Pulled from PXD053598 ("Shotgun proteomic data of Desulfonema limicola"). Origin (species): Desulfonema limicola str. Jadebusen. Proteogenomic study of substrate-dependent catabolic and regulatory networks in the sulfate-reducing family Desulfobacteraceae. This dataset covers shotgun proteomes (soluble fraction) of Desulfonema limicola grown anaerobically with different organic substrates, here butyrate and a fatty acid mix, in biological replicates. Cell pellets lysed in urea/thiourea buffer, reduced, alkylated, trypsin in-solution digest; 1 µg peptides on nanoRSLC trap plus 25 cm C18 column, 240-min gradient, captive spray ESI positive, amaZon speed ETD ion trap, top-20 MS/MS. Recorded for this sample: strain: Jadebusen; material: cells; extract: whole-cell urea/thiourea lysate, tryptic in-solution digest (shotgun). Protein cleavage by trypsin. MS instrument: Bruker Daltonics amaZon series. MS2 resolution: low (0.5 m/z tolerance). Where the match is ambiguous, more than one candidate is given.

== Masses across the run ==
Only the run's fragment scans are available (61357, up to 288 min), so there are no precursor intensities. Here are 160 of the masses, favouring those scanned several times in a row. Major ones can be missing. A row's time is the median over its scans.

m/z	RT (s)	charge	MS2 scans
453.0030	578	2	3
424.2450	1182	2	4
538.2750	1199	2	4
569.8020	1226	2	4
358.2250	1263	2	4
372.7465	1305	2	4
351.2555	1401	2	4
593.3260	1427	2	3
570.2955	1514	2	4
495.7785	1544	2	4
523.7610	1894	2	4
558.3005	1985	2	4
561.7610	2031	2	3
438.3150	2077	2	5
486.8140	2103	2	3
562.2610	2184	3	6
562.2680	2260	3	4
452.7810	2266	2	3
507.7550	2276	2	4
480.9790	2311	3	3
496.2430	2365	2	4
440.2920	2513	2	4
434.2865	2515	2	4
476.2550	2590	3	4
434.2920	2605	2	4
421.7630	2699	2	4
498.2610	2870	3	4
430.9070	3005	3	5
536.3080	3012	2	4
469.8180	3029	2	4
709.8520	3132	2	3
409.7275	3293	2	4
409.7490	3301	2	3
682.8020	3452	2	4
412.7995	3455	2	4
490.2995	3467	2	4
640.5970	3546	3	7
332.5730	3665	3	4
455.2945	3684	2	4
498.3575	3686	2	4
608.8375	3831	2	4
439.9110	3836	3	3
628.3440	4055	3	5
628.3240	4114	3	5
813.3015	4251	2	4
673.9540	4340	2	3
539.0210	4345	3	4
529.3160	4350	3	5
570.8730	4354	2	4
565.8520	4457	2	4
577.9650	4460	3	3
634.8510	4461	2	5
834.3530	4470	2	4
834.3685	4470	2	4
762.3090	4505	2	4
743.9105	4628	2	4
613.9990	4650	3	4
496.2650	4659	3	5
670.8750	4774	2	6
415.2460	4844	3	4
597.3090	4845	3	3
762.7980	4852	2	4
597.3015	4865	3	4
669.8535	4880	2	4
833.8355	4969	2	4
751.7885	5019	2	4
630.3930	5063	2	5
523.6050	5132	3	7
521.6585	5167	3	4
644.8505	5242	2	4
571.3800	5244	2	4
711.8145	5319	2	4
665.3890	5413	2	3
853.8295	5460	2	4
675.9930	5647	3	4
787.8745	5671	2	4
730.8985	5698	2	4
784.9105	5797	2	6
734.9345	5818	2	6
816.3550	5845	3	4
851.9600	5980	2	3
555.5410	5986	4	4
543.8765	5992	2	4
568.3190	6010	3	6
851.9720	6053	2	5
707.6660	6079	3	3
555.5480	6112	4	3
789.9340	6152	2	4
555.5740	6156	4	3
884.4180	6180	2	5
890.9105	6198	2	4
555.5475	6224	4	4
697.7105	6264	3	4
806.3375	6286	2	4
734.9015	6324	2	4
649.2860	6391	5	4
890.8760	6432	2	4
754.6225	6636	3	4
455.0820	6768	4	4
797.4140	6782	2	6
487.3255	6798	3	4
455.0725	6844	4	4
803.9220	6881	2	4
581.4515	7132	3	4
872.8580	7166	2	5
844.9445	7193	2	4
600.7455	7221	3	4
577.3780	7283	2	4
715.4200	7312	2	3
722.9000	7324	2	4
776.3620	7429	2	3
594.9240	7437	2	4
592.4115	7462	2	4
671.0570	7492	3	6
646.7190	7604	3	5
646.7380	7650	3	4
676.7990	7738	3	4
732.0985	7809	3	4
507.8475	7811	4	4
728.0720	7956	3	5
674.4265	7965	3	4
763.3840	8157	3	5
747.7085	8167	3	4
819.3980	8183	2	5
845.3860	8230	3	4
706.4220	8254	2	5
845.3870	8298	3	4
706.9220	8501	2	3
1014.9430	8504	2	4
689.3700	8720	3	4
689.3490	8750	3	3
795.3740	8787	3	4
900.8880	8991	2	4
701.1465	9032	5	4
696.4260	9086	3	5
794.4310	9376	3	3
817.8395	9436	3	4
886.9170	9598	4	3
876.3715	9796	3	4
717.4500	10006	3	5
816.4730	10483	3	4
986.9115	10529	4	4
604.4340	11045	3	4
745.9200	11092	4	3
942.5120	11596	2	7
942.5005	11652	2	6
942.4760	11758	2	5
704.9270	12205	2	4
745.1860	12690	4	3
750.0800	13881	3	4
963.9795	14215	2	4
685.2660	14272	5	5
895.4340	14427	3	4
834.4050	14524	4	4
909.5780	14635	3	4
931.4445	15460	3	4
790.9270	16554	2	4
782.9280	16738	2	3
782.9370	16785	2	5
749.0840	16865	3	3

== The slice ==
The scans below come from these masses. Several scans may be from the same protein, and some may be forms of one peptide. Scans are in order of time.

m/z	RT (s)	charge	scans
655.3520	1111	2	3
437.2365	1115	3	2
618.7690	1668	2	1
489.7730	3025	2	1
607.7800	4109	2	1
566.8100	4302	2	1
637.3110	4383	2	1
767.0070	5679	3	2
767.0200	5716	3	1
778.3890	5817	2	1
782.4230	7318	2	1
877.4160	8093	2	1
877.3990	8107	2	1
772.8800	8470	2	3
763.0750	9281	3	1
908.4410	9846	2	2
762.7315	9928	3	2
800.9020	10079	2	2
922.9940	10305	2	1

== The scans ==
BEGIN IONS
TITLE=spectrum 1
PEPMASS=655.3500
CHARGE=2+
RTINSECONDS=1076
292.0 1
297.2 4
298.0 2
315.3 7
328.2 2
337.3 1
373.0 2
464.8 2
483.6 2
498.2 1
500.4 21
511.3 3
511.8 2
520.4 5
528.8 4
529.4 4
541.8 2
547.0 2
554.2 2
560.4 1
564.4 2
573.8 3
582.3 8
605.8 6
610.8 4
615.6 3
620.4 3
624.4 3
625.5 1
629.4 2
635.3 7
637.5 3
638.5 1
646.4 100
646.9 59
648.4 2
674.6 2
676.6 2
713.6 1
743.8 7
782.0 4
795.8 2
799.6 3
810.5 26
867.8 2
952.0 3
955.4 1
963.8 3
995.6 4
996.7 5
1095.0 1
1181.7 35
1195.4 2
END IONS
Candidate: GPVTRPSDGKPAK
Confidence: 0.99
Source protein: Quinone interacting membrane bound oxidoreductase, subunit B (qmoB, A0A975GFQ6)
Identified fragments: 297.2 is y3-H2O, 315.3 is y3, 337.3 is b4-H2O, 500.4 is y5, 511.3 is b5, 528.8 is y10++, 646.4 is prec-H2O++, 799.6 is y8, 810.5 is b8, 995.6 is b10

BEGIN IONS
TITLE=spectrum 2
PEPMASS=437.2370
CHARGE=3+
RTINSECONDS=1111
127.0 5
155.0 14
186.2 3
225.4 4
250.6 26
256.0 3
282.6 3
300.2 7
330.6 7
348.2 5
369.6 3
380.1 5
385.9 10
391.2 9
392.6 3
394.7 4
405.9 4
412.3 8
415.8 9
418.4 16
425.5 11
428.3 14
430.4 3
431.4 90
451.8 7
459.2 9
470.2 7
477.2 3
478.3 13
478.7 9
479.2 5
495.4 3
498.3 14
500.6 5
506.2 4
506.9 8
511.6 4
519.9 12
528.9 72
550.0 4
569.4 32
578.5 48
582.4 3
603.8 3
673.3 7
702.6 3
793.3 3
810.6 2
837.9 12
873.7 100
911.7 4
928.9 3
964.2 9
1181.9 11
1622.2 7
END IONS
Same neutral mass as scan 1, in a different charge state. Shared peaks include that scan's b8, y5 and y10++.
Candidate: GPVTRPSDGKPAK
Confidence: 0.99
Source protein: Quinone interacting membrane bound oxidoreductase, subunit B (qmoB, A0A975GFQ6)
Identified fragments: 127.0 is a2, 155.0 is b2, 250.6 is y5++, 348.2 is b7++, 385.9 is y11+++, 391.2 is y8-H2O++, 405.9 is b8++, 418.4 is y12+++, 431.4 is prec-H2O+++, 478.3 is y9++, 498.3 is b10++, 500.6 is y5, 519.9 is y10-H2O++, 528.9 is y10++, 569.4 is y11-H2O++, 578.5 is y11++, 582.4 is b12++, 702.6 is y7, 793.3 is b8-NH3, 810.6 is b8

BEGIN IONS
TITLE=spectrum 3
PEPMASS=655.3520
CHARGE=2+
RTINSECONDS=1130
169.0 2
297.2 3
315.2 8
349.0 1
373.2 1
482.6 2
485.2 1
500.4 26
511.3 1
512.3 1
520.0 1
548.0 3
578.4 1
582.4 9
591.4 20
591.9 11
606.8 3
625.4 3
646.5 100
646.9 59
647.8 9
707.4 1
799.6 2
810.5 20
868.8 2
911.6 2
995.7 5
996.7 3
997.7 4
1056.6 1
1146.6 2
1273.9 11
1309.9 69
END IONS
The same neutral mass as scan 2, at another charge and at about the same time. Shared peaks include scan 2's b8, b12++ and y5.
Candidate: GPVTRPSDGKPAK
Confidence: 0.99
Source protein: Quinone interacting membrane bound oxidoreductase, subunit B (qmoB, A0A975GFQ6)
Identified fragments: 297.2 is y3-H2O, 315.2 is y3, 482.6 is y5-H2O, 500.4 is y5, 582.4 is b12++, 591.4 is b6-NH3, 646.5 is prec-H2O++, 810.5 is b8, 995.7 is b10, 996.7 is b10 iso1

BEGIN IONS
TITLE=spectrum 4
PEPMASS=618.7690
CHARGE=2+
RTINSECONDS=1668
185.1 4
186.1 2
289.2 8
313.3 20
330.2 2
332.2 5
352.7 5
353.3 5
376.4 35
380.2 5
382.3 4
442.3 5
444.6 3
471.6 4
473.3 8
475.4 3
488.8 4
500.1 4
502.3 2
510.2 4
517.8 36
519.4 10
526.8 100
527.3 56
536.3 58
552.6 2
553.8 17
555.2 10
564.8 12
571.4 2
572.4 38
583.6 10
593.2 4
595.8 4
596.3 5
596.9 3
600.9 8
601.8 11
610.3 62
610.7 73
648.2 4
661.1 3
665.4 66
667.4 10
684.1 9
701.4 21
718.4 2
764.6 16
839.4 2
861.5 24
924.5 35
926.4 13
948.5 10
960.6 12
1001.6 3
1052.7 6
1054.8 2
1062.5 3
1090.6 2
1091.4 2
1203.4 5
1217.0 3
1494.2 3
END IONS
Candidate: AIQC[+57.0215]VEC[+57.0215]SNR
Confidence: 0.99
Source protein: Quinone interacting membrane bound oxidoreductase, subunit B (qmoB, A0A975GFQ6)
Identified fragments: 185.1 is b2, 289.2 is y2, 313.3 is b3, 376.4 is y3, 473.3 is b4, 517.8 is y8-H2O++, 519.4 is y4-NH3, 526.8 is y8++, 536.3 is y4, 555.2 is b5-NH3, 572.4 is b5, 583.6 is y9++, 610.7 is prec-NH3++, 665.4 is y5, 701.4 is b6, 764.6 is y6, 861.5 is b7, 924.5 is y7, 948.5 is b8, 1062.5 is b9

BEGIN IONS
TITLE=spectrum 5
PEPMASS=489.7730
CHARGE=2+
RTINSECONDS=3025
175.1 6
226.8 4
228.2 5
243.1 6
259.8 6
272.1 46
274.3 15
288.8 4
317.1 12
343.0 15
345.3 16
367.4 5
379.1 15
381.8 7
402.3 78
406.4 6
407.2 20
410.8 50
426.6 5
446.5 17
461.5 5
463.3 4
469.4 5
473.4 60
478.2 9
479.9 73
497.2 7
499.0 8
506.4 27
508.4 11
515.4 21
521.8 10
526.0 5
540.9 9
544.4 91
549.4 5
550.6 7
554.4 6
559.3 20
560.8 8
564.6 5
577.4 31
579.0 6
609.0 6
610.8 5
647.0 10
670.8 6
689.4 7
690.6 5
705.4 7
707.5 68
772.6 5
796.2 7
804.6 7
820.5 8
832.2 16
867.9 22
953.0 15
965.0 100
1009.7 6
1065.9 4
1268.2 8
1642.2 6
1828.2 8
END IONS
Candidate: TGIYAAGAVR
Confidence: 0.99
Source protein: Quinone interacting membrane bound oxidoreductase, subunit B (qmoB, A0A975GFQ6)
Identified fragments: 175.1 is y1, 272.1 is b3, 274.3 is y2, 345.3 is y3, 402.3 is y4, 407.2 is a4, 410.8 is y8++, 473.4 is y5, 506.4 is b5, 544.4 is y6, 549.4 is a6, 559.3 is b6-H2O, 577.4 is b6, 689.4 is y7-H2O, 705.4 is b8, 707.5 is y7, 804.6 is b9, 820.5 is y8

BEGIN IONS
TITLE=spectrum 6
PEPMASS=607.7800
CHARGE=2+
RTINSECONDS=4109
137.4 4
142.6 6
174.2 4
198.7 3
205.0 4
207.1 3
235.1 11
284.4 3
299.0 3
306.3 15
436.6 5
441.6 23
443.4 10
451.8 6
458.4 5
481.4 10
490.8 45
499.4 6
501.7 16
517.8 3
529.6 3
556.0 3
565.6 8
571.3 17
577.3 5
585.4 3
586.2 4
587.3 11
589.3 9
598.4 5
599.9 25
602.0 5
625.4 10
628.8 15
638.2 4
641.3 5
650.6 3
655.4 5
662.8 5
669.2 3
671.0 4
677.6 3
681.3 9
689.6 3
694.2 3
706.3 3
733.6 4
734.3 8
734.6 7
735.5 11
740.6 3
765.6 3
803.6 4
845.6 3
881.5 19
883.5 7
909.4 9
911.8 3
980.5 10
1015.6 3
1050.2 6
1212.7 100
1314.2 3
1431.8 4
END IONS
Candidate: AYVFYQHMR
Confidence: 0.99
Source protein: Quinone interacting membrane bound oxidoreductase, subunit B (qmoB, A0A975GFQ6)
Identified fragments: 207.1 is a2, 235.1 is b2, 306.3 is y2 or a3, 441.6 is y6++, 443.4 is y3, 481.4 is b4, 490.8 is y7++, 571.3 is y4, 734.3 is y5, 881.5 is y6, 909.4 is b7, 980.5 is y7

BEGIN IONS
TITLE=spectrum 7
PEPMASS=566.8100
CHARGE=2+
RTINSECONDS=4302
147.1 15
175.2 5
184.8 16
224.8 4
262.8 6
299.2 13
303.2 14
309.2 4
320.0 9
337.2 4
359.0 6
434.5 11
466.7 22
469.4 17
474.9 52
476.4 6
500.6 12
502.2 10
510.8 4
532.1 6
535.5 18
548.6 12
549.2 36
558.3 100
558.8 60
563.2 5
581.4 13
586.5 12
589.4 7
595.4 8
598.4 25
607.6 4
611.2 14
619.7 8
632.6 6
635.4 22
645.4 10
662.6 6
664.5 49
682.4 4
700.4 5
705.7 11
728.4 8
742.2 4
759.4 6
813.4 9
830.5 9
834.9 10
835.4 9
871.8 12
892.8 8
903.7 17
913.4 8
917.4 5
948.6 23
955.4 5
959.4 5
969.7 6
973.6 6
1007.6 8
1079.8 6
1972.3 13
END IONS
Candidate: LANGLETMGVK
Confidence: 0.95
Source protein: Long-chain fatty acid-CoA ligase (dnl_45980, A0A975BBJ9)
Identified fragments: 147.1 is y1, 299.2 is b3, 303.2 is y3, 469.4 is b5, 474.9 is y9++, 535.5 is y5, 581.4 is b6-NH3, 598.4 is b6, 664.5 is y6, 682.4 is b7-NH3, 759.4 is y7-H2O, 813.4 is b8-NH3, 830.5 is b8, 948.6 is y9, 969.7 is b10-NH3

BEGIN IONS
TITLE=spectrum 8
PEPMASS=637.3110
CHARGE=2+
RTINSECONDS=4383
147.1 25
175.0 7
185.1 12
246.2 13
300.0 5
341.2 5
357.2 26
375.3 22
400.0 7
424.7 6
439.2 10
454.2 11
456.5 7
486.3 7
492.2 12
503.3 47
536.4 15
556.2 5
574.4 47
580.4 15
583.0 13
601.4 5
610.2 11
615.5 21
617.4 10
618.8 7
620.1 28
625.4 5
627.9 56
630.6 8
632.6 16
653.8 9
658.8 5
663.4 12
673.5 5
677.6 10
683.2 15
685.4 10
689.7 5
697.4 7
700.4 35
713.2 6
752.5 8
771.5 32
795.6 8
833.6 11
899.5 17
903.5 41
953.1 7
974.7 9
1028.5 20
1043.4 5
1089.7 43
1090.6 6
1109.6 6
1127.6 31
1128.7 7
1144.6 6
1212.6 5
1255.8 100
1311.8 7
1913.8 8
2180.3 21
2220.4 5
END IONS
Candidate: AIDADDVAQEVK
Confidence: 0.99
Source protein: Pyruvate:ferredoxin oxidoreductase (por, A0A975B863)
Identified fragments: 147.1 is y1, 185.1 is b2, 246.2 is y2, 357.2 is y3-H2O, 375.3 is y3, 503.3 is y4, 536.4 is y10-H2O++, 556.2 is y5-H2O, 574.4 is y5, 601.4 is b6, 627.9 is prec-H2O++, 673.5 is y6, 700.4 is b7, 771.5 is b8, 899.5 is b9, 903.5 is y8, 1028.5 is b10, 1089.7 is y10, 1090.6 is y10 iso1, 1109.6 is b11-H2O, 1127.6 is b11, 1128.7 is b11 iso1

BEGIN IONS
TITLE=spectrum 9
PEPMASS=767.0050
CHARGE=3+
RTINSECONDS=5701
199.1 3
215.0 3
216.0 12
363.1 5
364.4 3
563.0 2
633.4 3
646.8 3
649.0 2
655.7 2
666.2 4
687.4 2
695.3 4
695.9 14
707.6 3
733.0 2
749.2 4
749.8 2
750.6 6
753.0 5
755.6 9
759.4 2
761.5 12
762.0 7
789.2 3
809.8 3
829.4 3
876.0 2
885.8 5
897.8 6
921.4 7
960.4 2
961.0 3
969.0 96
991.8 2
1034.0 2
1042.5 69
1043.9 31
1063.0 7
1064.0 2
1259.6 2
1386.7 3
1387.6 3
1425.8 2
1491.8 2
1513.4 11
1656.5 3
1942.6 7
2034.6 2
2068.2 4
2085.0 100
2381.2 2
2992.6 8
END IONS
Candidate: SQFPALTEEEKEDEDNFDR
Confidence: 0.90
Source protein: Quinone interacting membrane bound oxidoreductase, subunit B (qmoB, A0A975GFQ6)
Identified fragments: 199.1 is b2-NH3, 216.0 is b2, 363.1 is b3, 666.2 is y5, 753.0 is b13++, 876.0 is y14-H2O++, 969.0 is y16++, 1042.5 is y17++, 1063.0 is b18++

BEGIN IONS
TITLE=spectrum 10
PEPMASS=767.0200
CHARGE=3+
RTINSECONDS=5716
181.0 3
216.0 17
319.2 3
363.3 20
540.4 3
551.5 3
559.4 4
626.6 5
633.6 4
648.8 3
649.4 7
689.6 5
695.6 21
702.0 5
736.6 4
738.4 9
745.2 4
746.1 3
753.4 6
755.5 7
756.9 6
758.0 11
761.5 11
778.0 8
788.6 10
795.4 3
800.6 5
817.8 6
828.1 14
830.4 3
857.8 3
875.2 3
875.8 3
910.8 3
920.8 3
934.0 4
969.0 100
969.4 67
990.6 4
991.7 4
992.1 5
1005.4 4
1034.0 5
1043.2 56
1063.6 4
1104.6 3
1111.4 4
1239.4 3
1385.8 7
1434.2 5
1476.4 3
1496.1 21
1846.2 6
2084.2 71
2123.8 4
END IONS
The same precursor as scan 9 and at about the same time. Shared peaks include scan 9's b2, b3 and y16++.
Candidate: SQFPALTEEEKEDEDNFDR
Confidence: 0.99
Source protein: Quinone interacting membrane bound oxidoreductase, subunit B (qmoB, A0A975GFQ6)
Identified fragments: 216.0 is b2, 363.3 is b3, 551.5 is y4, 648.8 is y10++, 695.6 is b12++ or y17+++, 738.4 is y18+++, 778.0 is y12++, 795.4 is y6, 817.8 is b14++, 828.1 is y13++, 875.2 is b15++, 920.8 is y15++, 969.0 is y16++, 1005.4 is b17++, 2084.2 is y17

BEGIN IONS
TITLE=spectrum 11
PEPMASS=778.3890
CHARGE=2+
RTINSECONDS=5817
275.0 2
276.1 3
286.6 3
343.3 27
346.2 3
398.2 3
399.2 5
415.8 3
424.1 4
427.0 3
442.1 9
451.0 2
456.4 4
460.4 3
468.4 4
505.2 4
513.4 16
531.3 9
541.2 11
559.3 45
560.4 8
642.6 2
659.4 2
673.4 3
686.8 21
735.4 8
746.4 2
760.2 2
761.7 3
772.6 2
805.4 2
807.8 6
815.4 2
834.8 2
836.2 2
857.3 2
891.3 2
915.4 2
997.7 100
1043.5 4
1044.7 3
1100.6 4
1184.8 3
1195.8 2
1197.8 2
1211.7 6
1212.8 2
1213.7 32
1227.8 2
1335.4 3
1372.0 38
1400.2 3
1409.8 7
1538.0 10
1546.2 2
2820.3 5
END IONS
Candidate: ALC[+57.0215]DVPEEEGLPVK
Confidence: 0.99
Source protein: Quinone interacting membrane bound oxidoreductase, subunit B (qmoB, A0A975GFQ6)
Identified fragments: 343.3 is y3, 442.1 is y8-H2O++ or b4-H2O, 451.0 is y8++, 456.4 is y4, 460.4 is b4, 513.4 is y5, 531.3 is a5, 541.2 is b5-H2O, 559.3 is b5, 560.4 is b5 iso1, 642.6 is y6, 686.8 is y12++, 997.7 is y9, 1043.5 is b9, 1044.7 is b9 iso1, 1100.6 is b10, 1211.7 is y11, 1212.8 is y11 iso1, 1213.7 is b11, 1372.0 is y12, 1409.8 is b13

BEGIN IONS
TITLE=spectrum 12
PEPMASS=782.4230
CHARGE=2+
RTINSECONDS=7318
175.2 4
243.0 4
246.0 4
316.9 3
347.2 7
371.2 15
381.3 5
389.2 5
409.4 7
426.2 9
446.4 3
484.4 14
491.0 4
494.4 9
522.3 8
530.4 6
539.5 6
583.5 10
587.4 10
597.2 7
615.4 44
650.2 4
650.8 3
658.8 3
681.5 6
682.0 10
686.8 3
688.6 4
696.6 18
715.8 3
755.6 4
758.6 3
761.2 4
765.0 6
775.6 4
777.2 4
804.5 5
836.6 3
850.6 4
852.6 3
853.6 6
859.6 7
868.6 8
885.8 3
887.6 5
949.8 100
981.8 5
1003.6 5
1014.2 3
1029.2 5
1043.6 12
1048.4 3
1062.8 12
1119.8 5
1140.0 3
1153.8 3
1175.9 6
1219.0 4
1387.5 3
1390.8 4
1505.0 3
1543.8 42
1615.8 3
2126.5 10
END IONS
Candidate: MAGELLPGVLHVTAR
Confidence: 0.99
Source protein: Pyruvate:ferredoxin oxidoreductase (por, A0A975B863)
Identified fragments: 371.2 is b4-H2O, 389.2 is b4, 446.4 is y4, 484.4 is b5-H2O, 583.5 is y5, 587.4 is a6, 615.4 is b6, 681.5 is y13++, 696.6 is y6, 850.6 is b9-H2O, 852.6 is y8, 868.6 is b9, 949.8 is y9, 981.8 is b10, 1062.8 is y10, 1175.9 is y11

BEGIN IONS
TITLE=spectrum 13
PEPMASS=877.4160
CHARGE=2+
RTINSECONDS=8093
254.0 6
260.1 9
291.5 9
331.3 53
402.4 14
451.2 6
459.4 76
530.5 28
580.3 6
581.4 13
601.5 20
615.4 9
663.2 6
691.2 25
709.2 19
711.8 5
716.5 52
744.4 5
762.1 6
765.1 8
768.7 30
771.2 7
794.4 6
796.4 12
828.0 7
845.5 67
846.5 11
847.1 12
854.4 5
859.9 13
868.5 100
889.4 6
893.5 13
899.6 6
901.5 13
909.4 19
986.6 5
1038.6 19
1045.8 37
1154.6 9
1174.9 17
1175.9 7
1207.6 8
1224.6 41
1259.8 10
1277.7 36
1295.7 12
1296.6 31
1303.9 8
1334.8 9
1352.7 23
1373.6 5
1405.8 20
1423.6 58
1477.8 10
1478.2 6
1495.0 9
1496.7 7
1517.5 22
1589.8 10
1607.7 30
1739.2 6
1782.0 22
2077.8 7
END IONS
Candidate: SMTMEESIEDAAGAALK
Confidence: 0.99
Source protein: Quinone interacting membrane bound oxidoreductase, subunit B (qmoB, A0A975GFQ6)
Identified fragments: 331.3 is y3, 402.4 is y4, 451.2 is b4, 459.4 is y5, 530.5 is y6, 580.3 is b5, 601.5 is y7, 691.2 is b6-H2O, 709.2 is y14-H2O++ or b6, 716.5 is y8, 768.7 is y15++, 796.4 is b7, 845.5 is y9, 846.5 is y9 iso1, 868.5 is prec-H2O++, 909.4 is b8, 1038.6 is b9, 1045.8 is y11, 1174.9 is y12, 1175.9 is y12 iso1, 1207.6 is b11-NH3, 1224.6 is b11, 1277.7 is b12-H2O, 1295.7 is b12, 1303.9 is y13, 1352.7 is b13, 1423.6 is b14, 1589.8 is b16-H2O, 1607.7 is b16

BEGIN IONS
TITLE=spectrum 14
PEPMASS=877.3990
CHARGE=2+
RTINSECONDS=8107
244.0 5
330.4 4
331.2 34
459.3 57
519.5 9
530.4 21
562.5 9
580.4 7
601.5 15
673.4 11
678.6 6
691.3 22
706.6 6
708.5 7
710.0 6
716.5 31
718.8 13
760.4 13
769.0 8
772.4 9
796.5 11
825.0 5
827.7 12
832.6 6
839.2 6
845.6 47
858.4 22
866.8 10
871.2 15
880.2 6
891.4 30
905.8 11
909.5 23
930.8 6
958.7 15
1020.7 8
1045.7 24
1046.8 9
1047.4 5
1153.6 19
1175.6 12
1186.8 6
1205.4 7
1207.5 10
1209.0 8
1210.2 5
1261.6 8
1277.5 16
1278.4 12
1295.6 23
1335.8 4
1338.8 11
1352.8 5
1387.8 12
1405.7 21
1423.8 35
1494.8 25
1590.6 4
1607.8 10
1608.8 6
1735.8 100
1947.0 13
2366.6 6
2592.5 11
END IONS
Same precursor as scan 13 and at about the same time. The peaks in common include that scan's b16, y3, y5, y6, y7, y8, y9 and y11.
Candidate: SMTMEESIEDAAGAALK
Confidence: 0.99
Source protein: Quinone interacting membrane bound oxidoreductase, subunit B (qmoB, A0A975GFQ6)
Identified fragments: 331.2 is y3, 459.3 is y5, 530.4 is y6, 562.5 is b5-H2O, 580.4 is b5, 601.5 is y7, 691.3 is b6-H2O, 716.5 is y8, 796.5 is b7, 825.0 is y16-H2O++, 845.6 is y9, 891.4 is b8-H2O, 909.5 is b8, 958.7 is y10, 1020.7 is b9-H2O, 1045.7 is y11, 1046.8 is y11 iso1, 1153.6 is b10, 1277.5 is b12-H2O, 1278.4 is b12-H2O iso1, 1295.6 is b12, 1352.8 is b13, 1405.7 is b14-H2O, 1423.8 is b14, 1494.8 is b15, 1607.8 is b16, 1608.8 is b16 iso1

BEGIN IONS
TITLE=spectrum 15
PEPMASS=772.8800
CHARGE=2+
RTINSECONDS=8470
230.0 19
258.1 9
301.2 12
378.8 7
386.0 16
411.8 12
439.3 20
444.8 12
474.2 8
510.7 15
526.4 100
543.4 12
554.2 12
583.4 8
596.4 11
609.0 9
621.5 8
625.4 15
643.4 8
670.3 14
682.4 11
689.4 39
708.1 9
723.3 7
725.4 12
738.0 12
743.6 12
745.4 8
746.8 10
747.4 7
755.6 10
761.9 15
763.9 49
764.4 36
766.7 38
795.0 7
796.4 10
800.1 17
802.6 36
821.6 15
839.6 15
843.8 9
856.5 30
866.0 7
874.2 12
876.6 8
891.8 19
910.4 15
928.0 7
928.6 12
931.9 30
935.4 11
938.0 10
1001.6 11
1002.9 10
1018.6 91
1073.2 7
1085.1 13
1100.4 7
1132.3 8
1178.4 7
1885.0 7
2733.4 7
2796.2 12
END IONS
Candidate: DNALLSEIYSYEK
Confidence: 0.99
Source protein: Pyruvate:ferredoxin oxidoreductase (por, A0A975B863)
Identified fragments: 230.0 is b2, 301.2 is b3, 439.3 is y3, 526.4 is y4, 596.4 is b6-H2O, 689.4 is y5, 725.4 is b7-H2O, 743.6 is b7, 763.9 is prec-H2O++, 802.6 is y6, 839.6 is b8-NH3, 856.5 is b8, 1001.6 is b9-H2O, 1018.6 is y8

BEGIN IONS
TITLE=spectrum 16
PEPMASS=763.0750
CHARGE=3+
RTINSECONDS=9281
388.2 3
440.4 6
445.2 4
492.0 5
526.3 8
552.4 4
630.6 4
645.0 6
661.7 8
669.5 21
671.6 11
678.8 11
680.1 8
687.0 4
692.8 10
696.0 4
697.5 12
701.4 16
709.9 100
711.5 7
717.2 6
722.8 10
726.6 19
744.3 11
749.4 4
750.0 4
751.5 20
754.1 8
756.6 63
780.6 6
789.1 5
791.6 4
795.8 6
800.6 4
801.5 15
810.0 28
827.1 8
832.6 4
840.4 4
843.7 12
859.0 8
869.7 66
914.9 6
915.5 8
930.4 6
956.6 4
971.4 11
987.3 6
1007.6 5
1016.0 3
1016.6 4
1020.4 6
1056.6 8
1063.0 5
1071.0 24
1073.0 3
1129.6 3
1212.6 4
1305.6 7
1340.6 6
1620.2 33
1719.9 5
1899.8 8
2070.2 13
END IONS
Candidate: KQFPQVDPYDSLISPIIQAK
Confidence: 0.99
Source protein: Quinone interacting membrane bound oxidoreductase, subunit B (qmoB, A0A975GFQ6)
Identified fragments: 492.0 is y9++, 552.4 is b9++, 669.5 is y6, 709.9 is b12++, 711.5 is b6-NH3, 722.8 is y13++, 756.6 is y7, 780.6 is y14++, 810.0 is b14++, 843.7 is b7, 869.7 is y8, 915.5 is b16++, 971.4 is b17++, 1016.0 is y18++, 1071.0 is b19++ or y19-H2O++, 1305.6 is b11, 2070.2 is b18

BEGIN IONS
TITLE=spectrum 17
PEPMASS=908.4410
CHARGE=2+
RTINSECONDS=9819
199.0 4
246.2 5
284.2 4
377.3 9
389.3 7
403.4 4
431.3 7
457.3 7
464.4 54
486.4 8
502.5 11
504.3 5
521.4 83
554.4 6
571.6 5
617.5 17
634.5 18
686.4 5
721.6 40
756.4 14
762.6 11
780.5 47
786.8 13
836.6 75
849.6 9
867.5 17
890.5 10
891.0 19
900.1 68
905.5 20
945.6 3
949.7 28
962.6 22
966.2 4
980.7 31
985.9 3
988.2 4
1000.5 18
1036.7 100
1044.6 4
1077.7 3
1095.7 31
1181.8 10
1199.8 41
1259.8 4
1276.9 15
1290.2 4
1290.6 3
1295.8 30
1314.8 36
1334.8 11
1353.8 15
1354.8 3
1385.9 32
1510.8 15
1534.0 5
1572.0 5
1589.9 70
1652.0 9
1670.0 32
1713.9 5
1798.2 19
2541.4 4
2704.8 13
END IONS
Candidate: IIGFADYSIDSIGSMVK
Confidence: 0.99
Source protein: Quinone interacting membrane bound oxidoreductase, subunit B (qmoB, A0A975GFQ6)
Identified fragments: 246.2 is y2, 284.2 is b3, 377.3 is y3, 403.4 is a4, 431.3 is b4, 464.4 is y4, 502.5 is b5, 504.3 is y5-NH3, 521.4 is y5, 617.5 is b6, 634.5 is y6, 721.6 is y7, 762.6 is b7-H2O, 780.5 is b7, 786.8 is y15-H2O++, 836.6 is y8, 849.6 is b8-H2O, 867.5 is b8, 949.7 is y9, 962.6 is b9-H2O, 980.7 is b9, 1036.7 is y10, 1077.7 is b10-H2O, 1095.7 is b10, 1181.8 is y11-H2O, 1199.8 is y11, 1295.8 is b12, 1314.8 is y12, 1334.8 is b13-H2O, 1385.9 is y13, 1572.0 is y15-H2O, 1589.9 is y15, 1652.0 is b16-H2O, 1670.0 is b16

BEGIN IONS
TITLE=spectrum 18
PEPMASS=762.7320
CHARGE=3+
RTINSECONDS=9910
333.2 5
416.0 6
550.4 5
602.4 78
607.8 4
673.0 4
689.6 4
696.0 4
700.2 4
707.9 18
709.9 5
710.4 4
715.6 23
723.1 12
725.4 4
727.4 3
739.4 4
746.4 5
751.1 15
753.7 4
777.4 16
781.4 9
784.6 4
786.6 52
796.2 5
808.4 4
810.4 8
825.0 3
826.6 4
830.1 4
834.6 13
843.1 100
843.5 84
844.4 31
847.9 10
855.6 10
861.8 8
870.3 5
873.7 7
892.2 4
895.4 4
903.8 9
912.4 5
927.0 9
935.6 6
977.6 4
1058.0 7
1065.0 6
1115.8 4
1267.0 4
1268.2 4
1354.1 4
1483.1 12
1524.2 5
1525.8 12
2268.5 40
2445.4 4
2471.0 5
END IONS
Candidate: LYRPFSPEYLFSAIPATASR
Confidence: 0.90
Source protein: Pyruvate:ferredoxin oxidoreductase (por, A0A975B863)
Identified fragments: 333.2 is y3, 602.4 is y6, 715.6 is y7, 725.4 is y19+++, 746.4 is b6-H2O, 751.1 is b12++, 777.4 is b13-H2O++, 786.6 is y8, 843.1 is b14++, 855.6 is y9-H2O, 861.8 is b7, 870.3 is y16-H2O++, 873.7 is y9, 927.0 is b16++, 977.6 is b17++, 1115.8 is y11-H2O, 1267.0 is b10, 1268.2 is b10 iso1

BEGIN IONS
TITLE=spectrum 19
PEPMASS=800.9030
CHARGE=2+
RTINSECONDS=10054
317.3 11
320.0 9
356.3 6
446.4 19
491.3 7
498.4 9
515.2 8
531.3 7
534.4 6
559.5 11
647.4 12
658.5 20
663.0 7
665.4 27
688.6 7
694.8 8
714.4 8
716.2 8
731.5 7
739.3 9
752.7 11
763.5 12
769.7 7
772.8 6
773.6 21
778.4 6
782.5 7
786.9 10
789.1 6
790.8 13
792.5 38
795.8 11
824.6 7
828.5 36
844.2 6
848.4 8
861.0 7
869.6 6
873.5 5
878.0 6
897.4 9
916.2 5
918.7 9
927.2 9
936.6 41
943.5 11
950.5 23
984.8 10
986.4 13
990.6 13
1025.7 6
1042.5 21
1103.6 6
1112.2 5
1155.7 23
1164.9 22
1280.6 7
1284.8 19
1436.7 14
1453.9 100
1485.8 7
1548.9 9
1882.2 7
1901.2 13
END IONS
Candidate: SSYVDIYDVLEGIK
Confidence: 0.99
Source protein: Pyruvate:ferredoxin oxidoreductase (por, A0A975B863)
Identified fragments: 317.3 is y3, 446.4 is y4, 534.4 is b5-H2O, 559.5 is y5, 647.4 is b6-H2O, 658.5 is y6, 665.4 is b6, 773.6 is y7, 828.5 is b7, 918.7 is y8-H2O, 936.6 is y8, 943.5 is b8, 1025.7 is b9-NH3, 1042.5 is b9, 1155.7 is b10, 1164.9 is y10, 1284.8 is b11

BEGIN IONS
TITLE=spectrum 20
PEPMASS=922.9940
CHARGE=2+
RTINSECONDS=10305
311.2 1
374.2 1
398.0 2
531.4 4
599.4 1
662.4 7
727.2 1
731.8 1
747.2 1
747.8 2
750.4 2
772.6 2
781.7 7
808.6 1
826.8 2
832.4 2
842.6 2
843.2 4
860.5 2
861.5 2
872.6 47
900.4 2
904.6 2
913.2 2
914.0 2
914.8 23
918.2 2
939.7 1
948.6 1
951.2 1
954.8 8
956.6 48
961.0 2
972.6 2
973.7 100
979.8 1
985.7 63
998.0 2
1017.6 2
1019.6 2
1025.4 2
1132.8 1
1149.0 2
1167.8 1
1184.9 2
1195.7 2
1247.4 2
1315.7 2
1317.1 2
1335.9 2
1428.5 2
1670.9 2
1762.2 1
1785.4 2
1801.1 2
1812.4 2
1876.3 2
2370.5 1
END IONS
Candidate: AVIINSDFLPIMENIR
Confidence: 0.99
Source protein: Long-chain fatty acid-CoA ligase (dnl_45980, A0A975BBJ9)
Identified fragments: 531.4 is y4, 662.4 is y5, 781.7 is y13++, 860.5 is b8, 872.6 is y7, 914.0 is prec-H2O++, 956.6 is b9-NH3, 973.7 is b9, 985.7 is y8, 1670.9 is b15

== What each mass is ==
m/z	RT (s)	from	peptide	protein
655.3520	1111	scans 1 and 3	GPVTRPSDGKPAK	qmoB
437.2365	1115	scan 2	GPVTRPSDGKPAK	qmoB
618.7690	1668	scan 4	AIQC[+57.0215]VEC[+57.0215]SNR	qmoB
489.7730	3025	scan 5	TGIYAAGAVR	qmoB
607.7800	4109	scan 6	AYVFYQHMR	qmoB
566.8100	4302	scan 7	LANGLETMGVK	Long-chain fatty acid-CoA ligase (A0A975BBJ9)
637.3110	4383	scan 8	AIDADDVAQEVK	por
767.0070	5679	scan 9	SQFPALTEEEKEDEDNFDR	qmoB
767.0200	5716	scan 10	SQFPALTEEEKEDEDNFDR	qmoB
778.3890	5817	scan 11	ALC[+57.0215]DVPEEEGLPVK	qmoB
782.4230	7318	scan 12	MAGELLPGVLHVTAR	por
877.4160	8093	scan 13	SMTMEESIEDAAGAALK	qmoB
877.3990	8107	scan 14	SMTMEESIEDAAGAALK	qmoB
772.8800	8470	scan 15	DNALLSEIYSYEK	por
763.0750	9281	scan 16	KQFPQVDPYDSLISPIIQAK	qmoB
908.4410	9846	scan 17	IIGFADYSIDSIGSMVK	qmoB
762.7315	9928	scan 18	LYRPFSPEYLFSAIPATASR	por
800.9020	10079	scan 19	SSYVDIYDVLEGIK	por
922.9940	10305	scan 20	AVIINSDFLPIMENIR	Long-chain fatty acid-CoA ligase (A0A975BBJ9)

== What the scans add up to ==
- Scans 1, 2, 3, 4, 5, 6, 9, 10, 11, 13, 14, 16 and 17: 9 peptides of Quinone interacting membrane bound oxidoreductase, subunit B (qmoB, A0A975GFQ6). These scans cover residues 23-36, 98-116, 191-210, 342-354, 398-406, 511-520, 522-548 and 613-629 of its 778 residues.
- Scans 7 and 20: 2 peptides of Long-chain fatty acid-CoA ligase (dnl_45980, A0A975BBJ9). These scans cover residues 54-64 and 116-131 of its 547 residues.
- Scans 8, 12, 15, 18 and 19: 5 peptides of Pyruvate:ferredoxin oxidoreductase (por, A0A975B863). These scans cover residues 100-114, 304-323, 491-504, 895-906 and 938-950 of its 1186 residues.